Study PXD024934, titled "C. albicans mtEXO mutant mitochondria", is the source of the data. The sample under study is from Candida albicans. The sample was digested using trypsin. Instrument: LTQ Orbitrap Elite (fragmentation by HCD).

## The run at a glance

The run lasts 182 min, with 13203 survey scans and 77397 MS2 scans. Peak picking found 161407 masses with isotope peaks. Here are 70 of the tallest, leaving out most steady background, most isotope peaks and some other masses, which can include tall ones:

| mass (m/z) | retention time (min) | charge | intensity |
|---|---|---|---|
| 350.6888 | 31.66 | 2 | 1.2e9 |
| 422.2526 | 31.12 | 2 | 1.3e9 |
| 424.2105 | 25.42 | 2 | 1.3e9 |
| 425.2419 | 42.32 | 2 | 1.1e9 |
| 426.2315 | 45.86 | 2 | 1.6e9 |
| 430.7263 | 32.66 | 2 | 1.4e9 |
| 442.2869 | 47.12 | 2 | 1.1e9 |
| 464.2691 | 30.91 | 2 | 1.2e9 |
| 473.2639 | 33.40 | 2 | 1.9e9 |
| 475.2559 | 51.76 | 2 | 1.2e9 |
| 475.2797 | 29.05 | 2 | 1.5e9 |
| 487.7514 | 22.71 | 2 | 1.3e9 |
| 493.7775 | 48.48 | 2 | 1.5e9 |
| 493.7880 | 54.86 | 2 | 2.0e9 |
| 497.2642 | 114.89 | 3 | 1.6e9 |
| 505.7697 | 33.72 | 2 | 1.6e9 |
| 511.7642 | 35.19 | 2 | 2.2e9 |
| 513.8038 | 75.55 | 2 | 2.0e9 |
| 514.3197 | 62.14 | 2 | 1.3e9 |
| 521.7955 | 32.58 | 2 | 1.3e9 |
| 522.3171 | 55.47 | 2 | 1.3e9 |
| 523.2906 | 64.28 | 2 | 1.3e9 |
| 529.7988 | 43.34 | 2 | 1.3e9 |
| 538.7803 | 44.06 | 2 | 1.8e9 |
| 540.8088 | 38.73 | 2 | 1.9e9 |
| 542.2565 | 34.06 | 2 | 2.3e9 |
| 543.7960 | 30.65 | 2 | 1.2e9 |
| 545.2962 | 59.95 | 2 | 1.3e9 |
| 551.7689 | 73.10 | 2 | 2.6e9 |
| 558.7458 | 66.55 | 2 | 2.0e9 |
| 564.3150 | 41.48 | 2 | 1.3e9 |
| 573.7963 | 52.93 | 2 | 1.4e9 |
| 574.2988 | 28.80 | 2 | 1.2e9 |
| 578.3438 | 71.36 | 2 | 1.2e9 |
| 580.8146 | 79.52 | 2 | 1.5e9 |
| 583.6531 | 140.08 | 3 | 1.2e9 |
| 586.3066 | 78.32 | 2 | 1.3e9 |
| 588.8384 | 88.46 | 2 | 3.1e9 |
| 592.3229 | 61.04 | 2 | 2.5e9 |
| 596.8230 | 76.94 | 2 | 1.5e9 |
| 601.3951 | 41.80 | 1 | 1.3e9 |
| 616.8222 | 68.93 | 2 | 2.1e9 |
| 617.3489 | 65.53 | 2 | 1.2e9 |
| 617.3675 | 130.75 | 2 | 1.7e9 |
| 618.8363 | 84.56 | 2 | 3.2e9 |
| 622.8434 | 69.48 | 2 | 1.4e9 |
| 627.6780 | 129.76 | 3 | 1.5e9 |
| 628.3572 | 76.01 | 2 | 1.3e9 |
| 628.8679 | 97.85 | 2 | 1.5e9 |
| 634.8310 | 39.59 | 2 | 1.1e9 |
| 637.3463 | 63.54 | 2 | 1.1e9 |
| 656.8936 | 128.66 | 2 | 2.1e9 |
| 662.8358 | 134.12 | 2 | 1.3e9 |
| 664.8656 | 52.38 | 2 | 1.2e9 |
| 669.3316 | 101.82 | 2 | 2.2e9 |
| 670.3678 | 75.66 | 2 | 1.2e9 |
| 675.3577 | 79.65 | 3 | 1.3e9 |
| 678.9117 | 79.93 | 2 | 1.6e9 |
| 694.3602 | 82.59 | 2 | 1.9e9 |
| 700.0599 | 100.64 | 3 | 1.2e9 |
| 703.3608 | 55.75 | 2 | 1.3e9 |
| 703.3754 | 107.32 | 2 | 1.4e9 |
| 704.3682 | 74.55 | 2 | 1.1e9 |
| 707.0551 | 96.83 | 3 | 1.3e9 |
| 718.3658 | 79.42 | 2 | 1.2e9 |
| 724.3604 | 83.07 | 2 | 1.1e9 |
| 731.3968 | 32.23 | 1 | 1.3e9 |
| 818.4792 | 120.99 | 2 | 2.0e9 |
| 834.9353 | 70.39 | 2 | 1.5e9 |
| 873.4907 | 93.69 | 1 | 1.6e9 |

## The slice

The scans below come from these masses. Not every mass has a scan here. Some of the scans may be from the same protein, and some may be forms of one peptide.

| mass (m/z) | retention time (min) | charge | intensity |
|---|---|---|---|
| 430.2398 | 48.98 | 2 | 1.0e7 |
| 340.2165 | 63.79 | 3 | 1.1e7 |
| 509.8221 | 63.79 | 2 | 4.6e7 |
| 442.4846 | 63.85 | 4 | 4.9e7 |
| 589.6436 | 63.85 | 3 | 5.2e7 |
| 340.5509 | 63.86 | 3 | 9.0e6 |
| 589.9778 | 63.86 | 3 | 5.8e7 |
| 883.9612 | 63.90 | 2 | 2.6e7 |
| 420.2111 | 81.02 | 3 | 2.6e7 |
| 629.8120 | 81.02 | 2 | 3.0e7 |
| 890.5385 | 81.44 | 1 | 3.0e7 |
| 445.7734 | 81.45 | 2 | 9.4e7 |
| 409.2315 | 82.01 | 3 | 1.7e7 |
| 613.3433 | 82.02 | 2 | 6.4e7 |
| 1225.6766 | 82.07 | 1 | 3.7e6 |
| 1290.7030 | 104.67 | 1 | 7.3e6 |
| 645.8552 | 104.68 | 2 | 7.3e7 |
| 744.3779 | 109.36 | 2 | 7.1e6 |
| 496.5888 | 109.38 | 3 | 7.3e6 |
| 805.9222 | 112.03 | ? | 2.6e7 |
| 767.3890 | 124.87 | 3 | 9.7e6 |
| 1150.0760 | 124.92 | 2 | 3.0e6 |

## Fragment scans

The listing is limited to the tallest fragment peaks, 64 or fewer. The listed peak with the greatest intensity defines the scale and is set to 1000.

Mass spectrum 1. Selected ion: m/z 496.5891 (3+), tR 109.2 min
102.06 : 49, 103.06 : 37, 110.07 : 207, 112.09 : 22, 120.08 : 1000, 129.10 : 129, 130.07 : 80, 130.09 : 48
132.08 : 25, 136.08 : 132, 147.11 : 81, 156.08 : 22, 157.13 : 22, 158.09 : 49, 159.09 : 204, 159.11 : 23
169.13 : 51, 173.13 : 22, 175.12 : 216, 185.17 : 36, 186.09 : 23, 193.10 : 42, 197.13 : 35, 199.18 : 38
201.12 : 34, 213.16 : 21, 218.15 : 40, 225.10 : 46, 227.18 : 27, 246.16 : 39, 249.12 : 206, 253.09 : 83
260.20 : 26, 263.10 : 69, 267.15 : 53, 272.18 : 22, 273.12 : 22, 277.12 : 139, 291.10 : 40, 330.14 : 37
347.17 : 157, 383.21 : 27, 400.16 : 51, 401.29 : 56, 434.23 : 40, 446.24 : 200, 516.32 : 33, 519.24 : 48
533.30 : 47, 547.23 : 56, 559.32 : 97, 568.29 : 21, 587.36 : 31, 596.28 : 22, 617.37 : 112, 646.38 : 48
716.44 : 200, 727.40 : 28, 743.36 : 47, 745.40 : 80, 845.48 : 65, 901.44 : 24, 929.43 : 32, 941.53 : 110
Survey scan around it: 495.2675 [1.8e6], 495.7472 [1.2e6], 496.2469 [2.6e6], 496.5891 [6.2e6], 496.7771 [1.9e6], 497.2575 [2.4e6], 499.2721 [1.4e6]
ID: FFDHPVWLVGDR
Posterior probability: 99%
Assignments: 110.07: H immonium, 112.09: R-NH3 immonium, 120.08: F immonium, 158.09: y1-NH3, 159.09: W immonium, 169.13: int. PV-CO, 175.12: y1, 185.17: int. LV-CO, 197.13: int. PV, 213.16: int. LV, 225.10: int. DH-CO, 253.09: int. DH, 263.10: int. FD, 267.15: a2, 273.12: y2-NH3, 330.14: y3-NH3, 347.17: y3, 383.21: int. PVW, 400.16: int. FDH, 446.24: y4, 519.24: a4, 547.23: b4, 559.32: y5, 743.36: b6, 745.40: y6, 901.44: a7, 929.43: b7, 941.53: y8
Looks chimeric with: FEVTDILR [z=2] - 277.12: b2, 401.29: y3, 516.32: y4, 617.37: y5, 716.44: y6, 845.48: y7

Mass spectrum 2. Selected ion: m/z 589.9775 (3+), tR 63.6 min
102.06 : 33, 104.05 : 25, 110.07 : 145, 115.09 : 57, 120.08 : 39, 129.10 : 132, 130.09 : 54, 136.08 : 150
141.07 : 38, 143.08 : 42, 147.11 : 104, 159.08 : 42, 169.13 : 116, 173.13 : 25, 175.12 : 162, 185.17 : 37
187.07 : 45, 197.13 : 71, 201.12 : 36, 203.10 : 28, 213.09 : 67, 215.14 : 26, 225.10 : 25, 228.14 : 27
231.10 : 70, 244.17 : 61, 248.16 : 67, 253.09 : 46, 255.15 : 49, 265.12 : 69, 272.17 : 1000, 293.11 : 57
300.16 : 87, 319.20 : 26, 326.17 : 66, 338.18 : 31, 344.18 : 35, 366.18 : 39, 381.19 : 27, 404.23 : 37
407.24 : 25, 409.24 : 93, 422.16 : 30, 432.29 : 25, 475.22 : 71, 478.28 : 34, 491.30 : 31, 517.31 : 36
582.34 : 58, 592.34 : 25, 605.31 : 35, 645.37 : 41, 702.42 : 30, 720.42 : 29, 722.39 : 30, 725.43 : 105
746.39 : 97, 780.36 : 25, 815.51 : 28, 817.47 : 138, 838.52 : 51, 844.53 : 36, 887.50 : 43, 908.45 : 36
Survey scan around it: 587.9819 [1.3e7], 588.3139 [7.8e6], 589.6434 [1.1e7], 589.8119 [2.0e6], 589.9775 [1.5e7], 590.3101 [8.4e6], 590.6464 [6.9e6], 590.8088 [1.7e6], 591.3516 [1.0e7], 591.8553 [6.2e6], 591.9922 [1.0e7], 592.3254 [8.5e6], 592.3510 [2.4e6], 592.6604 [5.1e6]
ID: ADLVEHDKLPVYDPR picked at isotope +1
Posterior probability: 99%
Assignments: 102.06: E immonium, 110.07: H immonium, 136.08: Y immonium, 159.08: a2, 169.13: int. PV-CO, 175.12: y1, 187.07: b2, 197.13: int. PV, 213.09: int. DP, 225.10: int. HD-CO, 253.09: int. HD, 255.15: y2-NH3, 272.17: y2, 300.16: b3, 366.18: int. VEH, 381.19: int. HDK, 475.22: int. PVYD, 746.39: y6, 780.36: b7, 908.45: b8

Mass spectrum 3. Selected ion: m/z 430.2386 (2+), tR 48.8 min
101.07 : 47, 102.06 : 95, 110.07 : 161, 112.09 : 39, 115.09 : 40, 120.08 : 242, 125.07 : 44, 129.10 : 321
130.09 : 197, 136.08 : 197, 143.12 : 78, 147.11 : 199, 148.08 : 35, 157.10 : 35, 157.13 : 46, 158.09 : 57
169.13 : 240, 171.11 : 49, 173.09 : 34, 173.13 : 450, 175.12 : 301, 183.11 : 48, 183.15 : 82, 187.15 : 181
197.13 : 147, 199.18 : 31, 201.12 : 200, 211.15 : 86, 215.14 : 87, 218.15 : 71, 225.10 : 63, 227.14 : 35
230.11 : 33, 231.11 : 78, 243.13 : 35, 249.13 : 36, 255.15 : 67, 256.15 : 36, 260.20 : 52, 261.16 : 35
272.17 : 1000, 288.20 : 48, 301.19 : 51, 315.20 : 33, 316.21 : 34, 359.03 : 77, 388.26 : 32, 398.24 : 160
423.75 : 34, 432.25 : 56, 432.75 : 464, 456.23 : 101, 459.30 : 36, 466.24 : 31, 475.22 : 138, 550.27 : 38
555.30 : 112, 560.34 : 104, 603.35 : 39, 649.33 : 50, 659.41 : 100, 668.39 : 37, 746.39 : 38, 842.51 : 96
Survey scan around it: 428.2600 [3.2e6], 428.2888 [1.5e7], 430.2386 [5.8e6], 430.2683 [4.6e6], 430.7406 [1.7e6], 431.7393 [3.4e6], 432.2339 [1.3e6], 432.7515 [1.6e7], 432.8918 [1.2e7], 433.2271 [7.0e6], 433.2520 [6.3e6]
ID: LPVYDPR
Posterior probability: 99%
Assignments: 112.09: R-NH3 immonium, 136.08: Y immonium, 158.09: y1-NH3, 175.12: y1, 183.15: a2, 211.15: b2, 255.15: y2-NH3, 272.17: y2, 475.22: int. PVYD, 550.27: y4, 649.33: y5, 746.39: y6
Looks chimeric with: SLVTAGLAK [z=2] - 147.11: y1, 201.12: b2, 218.15: y2, 388.26: y4, 459.30: y5, 560.34: y6, 659.41: y7

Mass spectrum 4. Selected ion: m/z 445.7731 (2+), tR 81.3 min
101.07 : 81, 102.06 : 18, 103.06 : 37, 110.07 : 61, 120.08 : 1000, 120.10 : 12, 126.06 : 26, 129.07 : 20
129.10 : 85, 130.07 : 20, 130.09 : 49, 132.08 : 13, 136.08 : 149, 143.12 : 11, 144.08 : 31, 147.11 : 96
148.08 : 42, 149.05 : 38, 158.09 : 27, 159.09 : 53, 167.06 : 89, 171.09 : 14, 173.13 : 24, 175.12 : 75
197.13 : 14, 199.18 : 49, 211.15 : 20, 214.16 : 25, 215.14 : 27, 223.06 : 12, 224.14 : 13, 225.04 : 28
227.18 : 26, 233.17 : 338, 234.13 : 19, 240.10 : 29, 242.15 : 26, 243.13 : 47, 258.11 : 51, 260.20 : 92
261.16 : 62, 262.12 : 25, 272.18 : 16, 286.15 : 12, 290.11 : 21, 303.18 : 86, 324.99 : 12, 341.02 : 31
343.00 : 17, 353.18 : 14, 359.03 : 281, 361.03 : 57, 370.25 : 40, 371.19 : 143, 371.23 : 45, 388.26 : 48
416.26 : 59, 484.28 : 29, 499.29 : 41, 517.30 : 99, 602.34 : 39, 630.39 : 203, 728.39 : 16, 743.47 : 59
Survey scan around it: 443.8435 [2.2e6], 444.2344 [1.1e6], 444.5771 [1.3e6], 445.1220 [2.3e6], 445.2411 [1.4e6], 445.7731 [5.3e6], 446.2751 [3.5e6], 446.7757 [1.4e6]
ID: FLIEQLK
Posterior probability: 99%
Assignments: 101.07: Q immonium, 102.06: E immonium, 120.08: F immonium, 129.10: y1-H2O, 130.09: y1-NH3, 147.11: y1, 199.18: int. LI-CO, 214.16: int. QL-CO, 215.14: int. IE-CO, 227.18: int. LI, 233.17: a2, 240.10: int. EQ-H2O, 242.15: int. QL, 243.13: int. IE, 258.11: int. EQ, 260.20: y2, 261.16: b2, 353.18: int. IEQ-H2O, 370.25: y3-H2O, 371.19: int. IEQ, 371.23: y3-NH3, 388.26: y3, 484.28: int. LIEQ, 499.29: y4-H2O, 517.30: y4, 630.39: y5, 743.47: y6

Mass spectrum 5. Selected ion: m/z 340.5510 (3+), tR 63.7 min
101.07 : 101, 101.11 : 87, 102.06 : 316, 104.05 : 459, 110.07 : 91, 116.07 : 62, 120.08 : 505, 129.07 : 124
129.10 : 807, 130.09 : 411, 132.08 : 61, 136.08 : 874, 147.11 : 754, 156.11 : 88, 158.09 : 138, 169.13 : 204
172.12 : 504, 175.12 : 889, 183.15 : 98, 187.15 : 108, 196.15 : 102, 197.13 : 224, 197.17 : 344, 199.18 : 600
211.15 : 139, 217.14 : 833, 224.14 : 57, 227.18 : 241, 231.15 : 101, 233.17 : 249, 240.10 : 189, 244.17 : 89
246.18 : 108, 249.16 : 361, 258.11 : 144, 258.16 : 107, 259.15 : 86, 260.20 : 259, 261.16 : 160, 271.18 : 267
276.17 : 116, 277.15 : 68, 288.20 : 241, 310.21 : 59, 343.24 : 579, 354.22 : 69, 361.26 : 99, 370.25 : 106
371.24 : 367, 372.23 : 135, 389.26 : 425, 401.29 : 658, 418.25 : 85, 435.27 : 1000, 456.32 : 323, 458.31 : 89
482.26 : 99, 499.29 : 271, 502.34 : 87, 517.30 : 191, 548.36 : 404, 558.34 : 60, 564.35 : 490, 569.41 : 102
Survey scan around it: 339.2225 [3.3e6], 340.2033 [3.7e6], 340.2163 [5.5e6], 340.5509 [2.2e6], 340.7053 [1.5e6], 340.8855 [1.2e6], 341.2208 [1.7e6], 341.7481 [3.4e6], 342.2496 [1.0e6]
ID: KFLIEQLK picked at isotope +1
Posterior probability: 98%
Assignments: 101.07: Q immonium, 101.11: a1, 102.06: E immonium, 120.08: F immonium, 129.10: y1-H2O, 130.09: y1-NH3, 147.11: y1, 258.16: b2-H2O, 259.15: b2-NH3, 260.20: y2, 276.17: b2, 361.26: a3, 370.25: y3-H2O, 389.26: b3, 499.29: y4-H2O, 502.34: b4, 517.30: y4

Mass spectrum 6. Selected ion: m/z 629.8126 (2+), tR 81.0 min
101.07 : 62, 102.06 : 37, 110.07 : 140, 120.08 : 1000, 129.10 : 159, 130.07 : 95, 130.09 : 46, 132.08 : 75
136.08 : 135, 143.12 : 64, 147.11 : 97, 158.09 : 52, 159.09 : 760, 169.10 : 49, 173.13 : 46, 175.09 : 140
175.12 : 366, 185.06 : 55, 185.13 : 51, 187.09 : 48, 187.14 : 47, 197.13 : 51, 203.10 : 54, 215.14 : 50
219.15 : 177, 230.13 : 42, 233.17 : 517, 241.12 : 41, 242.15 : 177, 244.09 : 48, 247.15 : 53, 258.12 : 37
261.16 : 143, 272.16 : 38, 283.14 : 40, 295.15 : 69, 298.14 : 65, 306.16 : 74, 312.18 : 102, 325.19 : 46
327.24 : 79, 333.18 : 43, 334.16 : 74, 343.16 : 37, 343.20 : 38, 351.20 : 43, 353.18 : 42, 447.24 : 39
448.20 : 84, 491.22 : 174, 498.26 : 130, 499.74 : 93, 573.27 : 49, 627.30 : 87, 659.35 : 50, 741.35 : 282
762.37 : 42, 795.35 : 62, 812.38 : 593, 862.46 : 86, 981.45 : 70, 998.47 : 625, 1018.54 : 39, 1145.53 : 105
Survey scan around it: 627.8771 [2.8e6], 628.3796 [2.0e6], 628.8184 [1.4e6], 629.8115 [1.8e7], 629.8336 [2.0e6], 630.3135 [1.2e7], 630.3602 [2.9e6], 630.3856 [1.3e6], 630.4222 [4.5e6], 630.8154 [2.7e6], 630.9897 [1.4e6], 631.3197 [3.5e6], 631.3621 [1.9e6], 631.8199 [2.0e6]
ID: IFWANEWHR
Posterior probability: 99%
Assignments: 102.06: E immonium, 110.07: H immonium, 120.08: F immonium, 158.09: y1-NH3, 159.09: W immonium, 175.12: y1, 230.13: int. WA-CO, 233.17: a2, 244.09: int. NE, 258.12: int. WA, 261.16: b2, 295.15: y2-NH3, 306.16: int. FW-CO, 312.18: y2, 334.16: int. FW, 447.24: b3, 491.22: y7-NH3²⁺, 498.26: y3, 499.74: y7²⁺, 573.27: y8²⁺, 627.30: y4, 741.35: y5, 795.35: y6-NH3, 812.38: y6, 981.45: y7-NH3, 998.47: y7, 1145.53: y8

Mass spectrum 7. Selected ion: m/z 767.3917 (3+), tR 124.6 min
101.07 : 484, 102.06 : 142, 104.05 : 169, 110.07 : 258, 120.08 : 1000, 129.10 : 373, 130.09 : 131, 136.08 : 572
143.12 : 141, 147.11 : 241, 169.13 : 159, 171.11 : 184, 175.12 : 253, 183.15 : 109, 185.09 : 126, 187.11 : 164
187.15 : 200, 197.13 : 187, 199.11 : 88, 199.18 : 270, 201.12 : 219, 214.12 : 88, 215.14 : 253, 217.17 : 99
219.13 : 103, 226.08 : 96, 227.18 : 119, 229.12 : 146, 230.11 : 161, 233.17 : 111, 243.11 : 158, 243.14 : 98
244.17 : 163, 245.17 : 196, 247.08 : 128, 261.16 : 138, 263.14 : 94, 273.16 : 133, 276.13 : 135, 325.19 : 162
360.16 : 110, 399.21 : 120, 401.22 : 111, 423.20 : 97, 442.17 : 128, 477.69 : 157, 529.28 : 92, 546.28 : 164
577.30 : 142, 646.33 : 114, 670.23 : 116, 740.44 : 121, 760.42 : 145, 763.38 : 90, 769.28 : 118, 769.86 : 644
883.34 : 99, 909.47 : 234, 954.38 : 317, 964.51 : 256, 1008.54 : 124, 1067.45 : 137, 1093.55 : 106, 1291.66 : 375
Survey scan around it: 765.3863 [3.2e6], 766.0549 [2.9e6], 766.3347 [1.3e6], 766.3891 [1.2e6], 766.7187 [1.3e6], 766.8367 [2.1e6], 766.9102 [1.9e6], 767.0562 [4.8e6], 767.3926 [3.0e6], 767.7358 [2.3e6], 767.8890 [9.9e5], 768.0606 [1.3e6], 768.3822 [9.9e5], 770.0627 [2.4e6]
ID: ITQFFQNQPTEGFTLFSHR picked at isotope +2
Posterior probability: 85%
Competing matches: another sequence or form 15%
Assignments: 101.07: Q immonium, 102.06: E immonium, 110.07: H immonium, 120.08: F immonium, 175.12: y1, 187.15: a2, 197.13: b2-H2O, 215.14: b2, 325.19: b3-H2O, 399.21: y3, 423.20: int. QFF, 546.28: y4, 646.33: y11²⁺, 760.42: y6, 964.51: y8, 1093.55: y9, 1291.66: y11

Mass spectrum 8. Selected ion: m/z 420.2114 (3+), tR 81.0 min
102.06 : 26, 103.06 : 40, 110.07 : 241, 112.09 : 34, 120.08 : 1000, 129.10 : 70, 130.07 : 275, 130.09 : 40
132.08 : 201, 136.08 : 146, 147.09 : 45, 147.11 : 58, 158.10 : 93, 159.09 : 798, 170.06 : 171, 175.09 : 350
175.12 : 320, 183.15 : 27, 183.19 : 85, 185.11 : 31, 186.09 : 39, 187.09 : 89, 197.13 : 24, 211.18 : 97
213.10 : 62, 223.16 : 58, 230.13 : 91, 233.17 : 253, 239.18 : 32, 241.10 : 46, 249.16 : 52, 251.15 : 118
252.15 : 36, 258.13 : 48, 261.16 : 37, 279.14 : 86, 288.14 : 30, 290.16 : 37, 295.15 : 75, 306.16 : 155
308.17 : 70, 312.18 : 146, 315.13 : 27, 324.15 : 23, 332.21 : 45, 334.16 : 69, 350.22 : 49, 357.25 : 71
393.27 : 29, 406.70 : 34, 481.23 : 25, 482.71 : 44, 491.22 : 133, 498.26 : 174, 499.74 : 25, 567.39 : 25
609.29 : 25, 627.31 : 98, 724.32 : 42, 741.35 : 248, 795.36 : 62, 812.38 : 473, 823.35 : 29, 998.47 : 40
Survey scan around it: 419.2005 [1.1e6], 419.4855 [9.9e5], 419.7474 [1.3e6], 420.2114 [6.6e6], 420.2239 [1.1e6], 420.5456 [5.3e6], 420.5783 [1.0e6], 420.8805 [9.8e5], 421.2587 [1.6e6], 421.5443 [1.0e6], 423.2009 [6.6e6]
The same neutral mass as scan 6, at another charge and at about the same time. The peaks in common include scan 6's y1, y2, y3, y4, y5, y6, y7 and y7²⁺.
ID: IFWANEWHR
Posterior probability: 99%
Assignments: 102.06: E immonium, 110.07: H immonium, 112.09: R-NH3 immonium, 120.08: F immonium, 159.09: W immonium, 175.12: y1, 186.09: int. AN, 230.13: int. WA-CO, 233.17: a2, 258.13: int. WA, 261.16: b2, 295.15: y2-NH3, 306.16: int. FW-CO, 312.18: y2, 315.13: int. ANE, 324.15: int. WH, 334.16: int. FW, 406.70: y6²⁺, 481.23: y3-NH3, 491.22: y7-NH3²⁺, 498.26: y3, 499.74: y7²⁺, 609.29: y4-H2O, 627.31: y4, 724.32: y5-NH3, 741.35: y5, 795.36: y6-NH3, 812.38: y6, 998.47: y7

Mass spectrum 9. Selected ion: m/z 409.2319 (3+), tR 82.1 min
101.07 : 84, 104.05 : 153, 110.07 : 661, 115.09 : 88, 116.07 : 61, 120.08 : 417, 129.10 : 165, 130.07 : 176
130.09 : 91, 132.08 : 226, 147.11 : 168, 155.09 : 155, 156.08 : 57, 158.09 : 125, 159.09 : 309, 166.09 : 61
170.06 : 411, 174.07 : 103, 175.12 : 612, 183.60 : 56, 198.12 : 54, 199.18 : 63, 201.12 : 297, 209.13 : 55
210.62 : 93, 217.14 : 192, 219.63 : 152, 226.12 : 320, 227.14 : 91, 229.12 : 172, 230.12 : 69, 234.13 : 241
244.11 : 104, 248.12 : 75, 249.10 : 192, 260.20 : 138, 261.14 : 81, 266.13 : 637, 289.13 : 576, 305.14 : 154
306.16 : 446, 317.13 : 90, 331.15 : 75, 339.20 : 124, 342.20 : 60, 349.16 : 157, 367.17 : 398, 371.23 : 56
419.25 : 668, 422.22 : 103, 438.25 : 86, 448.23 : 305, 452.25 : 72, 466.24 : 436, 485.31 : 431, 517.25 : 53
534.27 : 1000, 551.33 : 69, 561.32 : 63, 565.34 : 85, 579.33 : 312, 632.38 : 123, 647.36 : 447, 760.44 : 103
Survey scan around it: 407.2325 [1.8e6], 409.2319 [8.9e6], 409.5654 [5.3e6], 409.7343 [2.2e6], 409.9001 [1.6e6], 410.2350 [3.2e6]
ID: HQTVLLDIMR
Posterior probability: 99%
Assignments: 101.07: Q immonium, 104.05: M immonium, 110.07: H immonium, 158.09: y1-NH3, 175.12: y1, 201.12: int. TV, 229.12: int. LD, 230.12: int. QT, 248.12: b2-H2O, 249.10: b2-NH3, 266.13: b2, 289.13: y2-NH3, 306.16: y2, 342.20: int. LLD, 349.16: b3-H2O, 367.17: b3, 419.25: y3, 438.25: a4, 448.23: b4-H2O, 452.25: b8-NH3²⁺, 466.24: b4, 517.25: y4-NH3, 534.27: y4, 551.33: a5, 561.32: b5-H2O, 579.33: b5, 647.36: y5, 760.44: y6

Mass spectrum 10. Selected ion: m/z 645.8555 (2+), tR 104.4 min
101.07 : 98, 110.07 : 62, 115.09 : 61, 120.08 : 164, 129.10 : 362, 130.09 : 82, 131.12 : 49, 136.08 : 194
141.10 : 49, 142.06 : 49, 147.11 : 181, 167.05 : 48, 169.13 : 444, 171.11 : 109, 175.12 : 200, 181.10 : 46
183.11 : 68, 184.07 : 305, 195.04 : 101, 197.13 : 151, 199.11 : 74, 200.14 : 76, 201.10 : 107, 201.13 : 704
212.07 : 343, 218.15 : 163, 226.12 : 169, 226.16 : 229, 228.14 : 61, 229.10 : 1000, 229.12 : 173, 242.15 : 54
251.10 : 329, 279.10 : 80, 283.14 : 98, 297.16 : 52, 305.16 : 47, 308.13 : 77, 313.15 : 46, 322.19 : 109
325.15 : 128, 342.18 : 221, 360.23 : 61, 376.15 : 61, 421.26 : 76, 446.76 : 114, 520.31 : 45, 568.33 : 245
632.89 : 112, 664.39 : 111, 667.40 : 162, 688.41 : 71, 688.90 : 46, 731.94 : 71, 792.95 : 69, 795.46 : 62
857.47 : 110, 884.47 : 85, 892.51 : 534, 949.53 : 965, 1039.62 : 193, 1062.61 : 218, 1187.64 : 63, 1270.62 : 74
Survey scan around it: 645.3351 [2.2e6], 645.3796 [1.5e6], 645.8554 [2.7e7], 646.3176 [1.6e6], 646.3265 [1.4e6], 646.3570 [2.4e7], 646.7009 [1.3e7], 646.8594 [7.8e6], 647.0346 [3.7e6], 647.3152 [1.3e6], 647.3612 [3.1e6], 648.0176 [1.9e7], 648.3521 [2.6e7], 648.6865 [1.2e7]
ID: NNLGPQVFVFR
Posterior probability: 99%
Assignments: 101.07: Q immonium, 120.08: F immonium, 171.11: int. LG, 175.12: y1, 200.14: int. NL-CO, 201.10: a2, 212.07: b2-NH3, 226.12: int. PQ, 228.14: int. NL, 229.10: b2, 283.14: int. GPQ, 305.16: y2-NH3, 322.19: y2, 325.15: b3-NH3, 342.18: b3, 421.26: y3, 446.76: y7²⁺, 568.33: y4, 667.40: y5, 795.46: y6, 892.51: y7, 949.53: y8, 1062.61: y9

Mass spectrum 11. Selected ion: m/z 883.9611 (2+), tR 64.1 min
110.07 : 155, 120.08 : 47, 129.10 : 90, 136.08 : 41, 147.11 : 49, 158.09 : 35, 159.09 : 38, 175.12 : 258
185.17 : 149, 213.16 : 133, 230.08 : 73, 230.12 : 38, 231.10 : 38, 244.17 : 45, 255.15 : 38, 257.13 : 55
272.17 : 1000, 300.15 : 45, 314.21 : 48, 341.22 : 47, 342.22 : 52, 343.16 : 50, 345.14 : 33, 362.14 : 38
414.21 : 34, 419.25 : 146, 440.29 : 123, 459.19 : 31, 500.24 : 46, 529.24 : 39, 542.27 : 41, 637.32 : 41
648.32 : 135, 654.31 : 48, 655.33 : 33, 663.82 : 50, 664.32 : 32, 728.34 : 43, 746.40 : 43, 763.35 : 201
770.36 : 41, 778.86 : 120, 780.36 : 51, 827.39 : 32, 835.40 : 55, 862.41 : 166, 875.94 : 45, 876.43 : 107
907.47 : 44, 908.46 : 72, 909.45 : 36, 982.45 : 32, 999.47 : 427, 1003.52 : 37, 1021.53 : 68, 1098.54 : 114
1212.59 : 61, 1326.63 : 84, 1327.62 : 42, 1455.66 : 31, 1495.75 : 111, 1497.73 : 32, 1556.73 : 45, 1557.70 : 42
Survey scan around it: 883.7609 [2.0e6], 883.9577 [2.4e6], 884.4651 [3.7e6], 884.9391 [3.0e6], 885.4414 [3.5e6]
Compared with scan 3, the neutral mass is about 907.44 Da heavier. Shared peaks include scan 3's y1, y2 and y6.
ID: ADLVEHDKLPVYDPR
Posterior probability: 90%
Assignments: 110.07: H immonium, 136.08: Y immonium, 158.09: y1-NH3, 175.12: y1, 255.15: y2-NH3, 272.17: y2, 300.15: b3, 746.40: y6, 780.36: b7, 908.46: b8, 1003.52: b9-H2O, 1021.53: b9, 1495.75: b13
Looks chimeric with: VLTENNVHVDNDLMR [z=2] - 213.16: b2, 314.21: b3, 419.25: y3, 648.32: y5, 763.35: y6, 862.41: y7, 907.47: b8, 999.47: y8, 1098.54: y9, 1212.59: y10, 1326.63: y11

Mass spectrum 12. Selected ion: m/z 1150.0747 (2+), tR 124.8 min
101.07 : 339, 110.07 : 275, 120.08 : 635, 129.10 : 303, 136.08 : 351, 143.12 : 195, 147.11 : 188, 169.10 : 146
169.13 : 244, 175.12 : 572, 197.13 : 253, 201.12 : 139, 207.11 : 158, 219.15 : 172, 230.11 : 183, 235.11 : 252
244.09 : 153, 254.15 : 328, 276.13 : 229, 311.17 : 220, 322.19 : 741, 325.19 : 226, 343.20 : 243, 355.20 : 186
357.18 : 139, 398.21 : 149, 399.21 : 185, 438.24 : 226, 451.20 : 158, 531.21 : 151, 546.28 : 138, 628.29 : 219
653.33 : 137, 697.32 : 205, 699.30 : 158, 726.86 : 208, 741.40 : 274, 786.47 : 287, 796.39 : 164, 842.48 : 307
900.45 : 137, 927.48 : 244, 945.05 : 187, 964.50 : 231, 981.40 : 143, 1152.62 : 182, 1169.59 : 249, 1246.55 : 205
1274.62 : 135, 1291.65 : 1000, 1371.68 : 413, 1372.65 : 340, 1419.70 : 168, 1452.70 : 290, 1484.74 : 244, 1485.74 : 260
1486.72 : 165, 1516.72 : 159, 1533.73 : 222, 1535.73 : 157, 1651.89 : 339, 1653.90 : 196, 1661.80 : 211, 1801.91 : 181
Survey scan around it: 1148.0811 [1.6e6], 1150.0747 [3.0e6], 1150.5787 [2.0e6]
ID: ITQFFQNQPTEGFTLFSHR picked at isotope +1
Posterior probability: 99%
Assignments: 101.07: Q immonium, 110.07: H immonium, 120.08: F immonium, 175.12: y1, 197.13: b2-H2O, 325.19: b3-H2O, 343.20: b3, 399.21: y3, 546.28: y4, 964.50: y8, 1274.62: y11-NH3, 1291.65: y11, 1419.70: y12, 1516.72: y13-NH3, 1533.73: y13, 1661.80: y14

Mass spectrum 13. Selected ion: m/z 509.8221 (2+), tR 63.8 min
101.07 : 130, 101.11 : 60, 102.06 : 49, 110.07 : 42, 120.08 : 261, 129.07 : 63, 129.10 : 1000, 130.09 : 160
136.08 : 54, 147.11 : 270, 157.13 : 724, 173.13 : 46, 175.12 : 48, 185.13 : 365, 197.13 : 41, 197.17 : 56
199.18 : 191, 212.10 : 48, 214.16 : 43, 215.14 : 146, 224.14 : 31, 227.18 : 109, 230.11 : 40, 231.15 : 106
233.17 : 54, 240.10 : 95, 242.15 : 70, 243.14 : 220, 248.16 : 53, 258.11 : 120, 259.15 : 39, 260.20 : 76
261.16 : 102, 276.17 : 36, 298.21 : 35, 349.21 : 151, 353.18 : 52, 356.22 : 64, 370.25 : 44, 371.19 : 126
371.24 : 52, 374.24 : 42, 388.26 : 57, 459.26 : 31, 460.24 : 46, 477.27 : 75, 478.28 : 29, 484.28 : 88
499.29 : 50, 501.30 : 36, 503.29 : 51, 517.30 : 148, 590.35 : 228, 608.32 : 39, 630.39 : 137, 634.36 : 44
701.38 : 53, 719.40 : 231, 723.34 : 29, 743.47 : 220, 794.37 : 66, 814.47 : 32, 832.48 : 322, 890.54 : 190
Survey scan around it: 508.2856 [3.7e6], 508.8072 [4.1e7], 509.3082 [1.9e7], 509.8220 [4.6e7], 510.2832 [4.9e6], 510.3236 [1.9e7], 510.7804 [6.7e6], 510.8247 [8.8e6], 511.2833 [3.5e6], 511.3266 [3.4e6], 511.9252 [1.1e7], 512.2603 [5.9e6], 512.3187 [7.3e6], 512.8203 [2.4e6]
Against scan 4, this peptide measures about 128.10 Da heavier. The peaks in common include scan 4's y1, y2, y3, y4, y5 and y6.
ID: KFLIEQLK
Posterior probability: 99%
Assignments: 101.07: Q immonium, 101.11: a1, 102.06: E immonium, 120.08: F immonium, 129.10: y1-H2O, 130.09: y1-NH3, 147.11: y1, 259.15: b2-NH3, 260.20: y2, 276.17: b2, 353.18: int. IEQ-H2O, 356.22: int. LIE, 370.25: y3-H2O, 371.19: int. IEQ, 374.24: int. FLI, 388.26: y3, 484.28: int. LIEQ, 499.29: y4-H2O, 503.29: int. FLIE, 517.30: y4, 630.39: y5, 743.47: y6, 890.54: y7
Looks chimeric with: ALLELQTTK [z=2] - 185.13: b2, 298.21: b3, 349.21: y3, 477.27: y4, 590.35: y5, 719.40: y6, 832.48: y7

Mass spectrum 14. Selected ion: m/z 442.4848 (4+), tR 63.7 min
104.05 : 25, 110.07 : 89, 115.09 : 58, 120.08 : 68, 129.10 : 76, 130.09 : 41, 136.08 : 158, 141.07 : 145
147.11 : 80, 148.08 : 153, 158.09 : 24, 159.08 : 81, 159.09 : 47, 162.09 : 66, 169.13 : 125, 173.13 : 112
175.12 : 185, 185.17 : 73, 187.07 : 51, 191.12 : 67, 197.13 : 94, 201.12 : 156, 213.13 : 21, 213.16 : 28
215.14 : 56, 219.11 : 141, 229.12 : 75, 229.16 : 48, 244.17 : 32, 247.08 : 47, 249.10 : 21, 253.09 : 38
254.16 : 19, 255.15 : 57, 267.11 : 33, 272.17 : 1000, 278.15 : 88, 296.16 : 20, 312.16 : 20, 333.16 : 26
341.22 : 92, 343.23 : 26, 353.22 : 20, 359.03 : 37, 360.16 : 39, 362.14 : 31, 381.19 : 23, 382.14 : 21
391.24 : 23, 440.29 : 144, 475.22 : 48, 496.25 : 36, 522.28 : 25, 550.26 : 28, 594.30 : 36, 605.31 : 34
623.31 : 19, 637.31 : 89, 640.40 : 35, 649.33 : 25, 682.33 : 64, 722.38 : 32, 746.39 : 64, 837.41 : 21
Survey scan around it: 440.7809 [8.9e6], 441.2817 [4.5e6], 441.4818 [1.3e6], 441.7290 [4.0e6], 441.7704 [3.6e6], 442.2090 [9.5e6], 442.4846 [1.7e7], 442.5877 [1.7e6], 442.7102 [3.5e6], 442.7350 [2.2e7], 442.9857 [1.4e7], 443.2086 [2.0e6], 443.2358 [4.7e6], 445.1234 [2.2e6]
The same neutral mass as scan 11, in a different charge state and at about the same time. Shared peaks include that scan's y1, y2 and y6.
ID: ADLVEHDKLPVYDPR
Posterior probability: 90%
Assignments: 110.07: H immonium, 136.08: Y immonium, 158.09: y1-NH3, 159.08: a2, 175.12: y1, 187.07: b2, 254.16: y2-H2O, 255.15: y2-NH3, 272.17: y2, 382.14: int. EHD, 475.22: int. PVYD, 550.26: y4, 649.33: y5, 746.39: y6

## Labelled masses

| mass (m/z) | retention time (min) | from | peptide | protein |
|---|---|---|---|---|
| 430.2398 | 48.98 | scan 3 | LPVYDPR | MHR1 |
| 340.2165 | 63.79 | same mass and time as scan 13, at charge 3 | KFLIEQLK | MHR1 |
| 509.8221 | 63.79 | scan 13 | KFLIEQLK | MHR1 |
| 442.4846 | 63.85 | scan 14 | ADLVEHDKLPVYDPR | MHR1 |
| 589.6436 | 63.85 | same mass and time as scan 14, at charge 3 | ADLVEHDKLPVYDPR | MHR1 |
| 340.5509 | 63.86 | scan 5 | KFLIEQLK picked at isotope +1 | MHR1 |
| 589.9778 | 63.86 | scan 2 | ADLVEHDKLPVYDPR picked at isotope +1 | MHR1 |
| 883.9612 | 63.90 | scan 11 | ADLVEHDKLPVYDPR | MHR1 |
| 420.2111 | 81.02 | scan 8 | IFWANEWHR | MHR1 |
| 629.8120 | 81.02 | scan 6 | IFWANEWHR | MHR1 |
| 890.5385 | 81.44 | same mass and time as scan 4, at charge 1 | FLIEQLK | MHR1 |
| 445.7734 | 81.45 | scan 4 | FLIEQLK | MHR1 |
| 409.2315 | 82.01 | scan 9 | HQTVLLDIMR | MHR1 |
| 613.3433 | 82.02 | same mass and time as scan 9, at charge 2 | HQTVLLDIMR | MHR1 |
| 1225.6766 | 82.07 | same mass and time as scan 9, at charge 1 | HQTVLLDIMR | MHR1 |
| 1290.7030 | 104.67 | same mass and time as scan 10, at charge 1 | NNLGPQVFVFR | MHR1 |
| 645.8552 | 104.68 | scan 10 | NNLGPQVFVFR | MHR1 |
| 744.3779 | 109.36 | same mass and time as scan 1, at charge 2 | FFDHPVWLVGDR | URE2 |
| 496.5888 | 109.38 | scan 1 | FFDHPVWLVGDR | URE2 |
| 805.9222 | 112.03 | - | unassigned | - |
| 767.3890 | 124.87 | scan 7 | ITQFFQNQPTEGFTLFSHR picked at isotope +2 | URE2 |
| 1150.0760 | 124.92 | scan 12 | ITQFFQNQPTEGFTLFSHR picked at isotope +1 | URE2 |

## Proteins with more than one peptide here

- Scans 1, 7 and 12: 2 peptides of Protein URE2 (URE2, Q96WL3). These scans cover residues 92-110 and 284-295 of its 344 residues.
- Scans 2, 3, 4, 5, 6, 8, 9, 10, 11, 13 and 14: 7 peptides of Large ribosomal subunit protein mL67 (MHR1, Q5A2A2). These scans cover residues 13-20, 42-52, 173-181 and 189-213 of its 239 residues.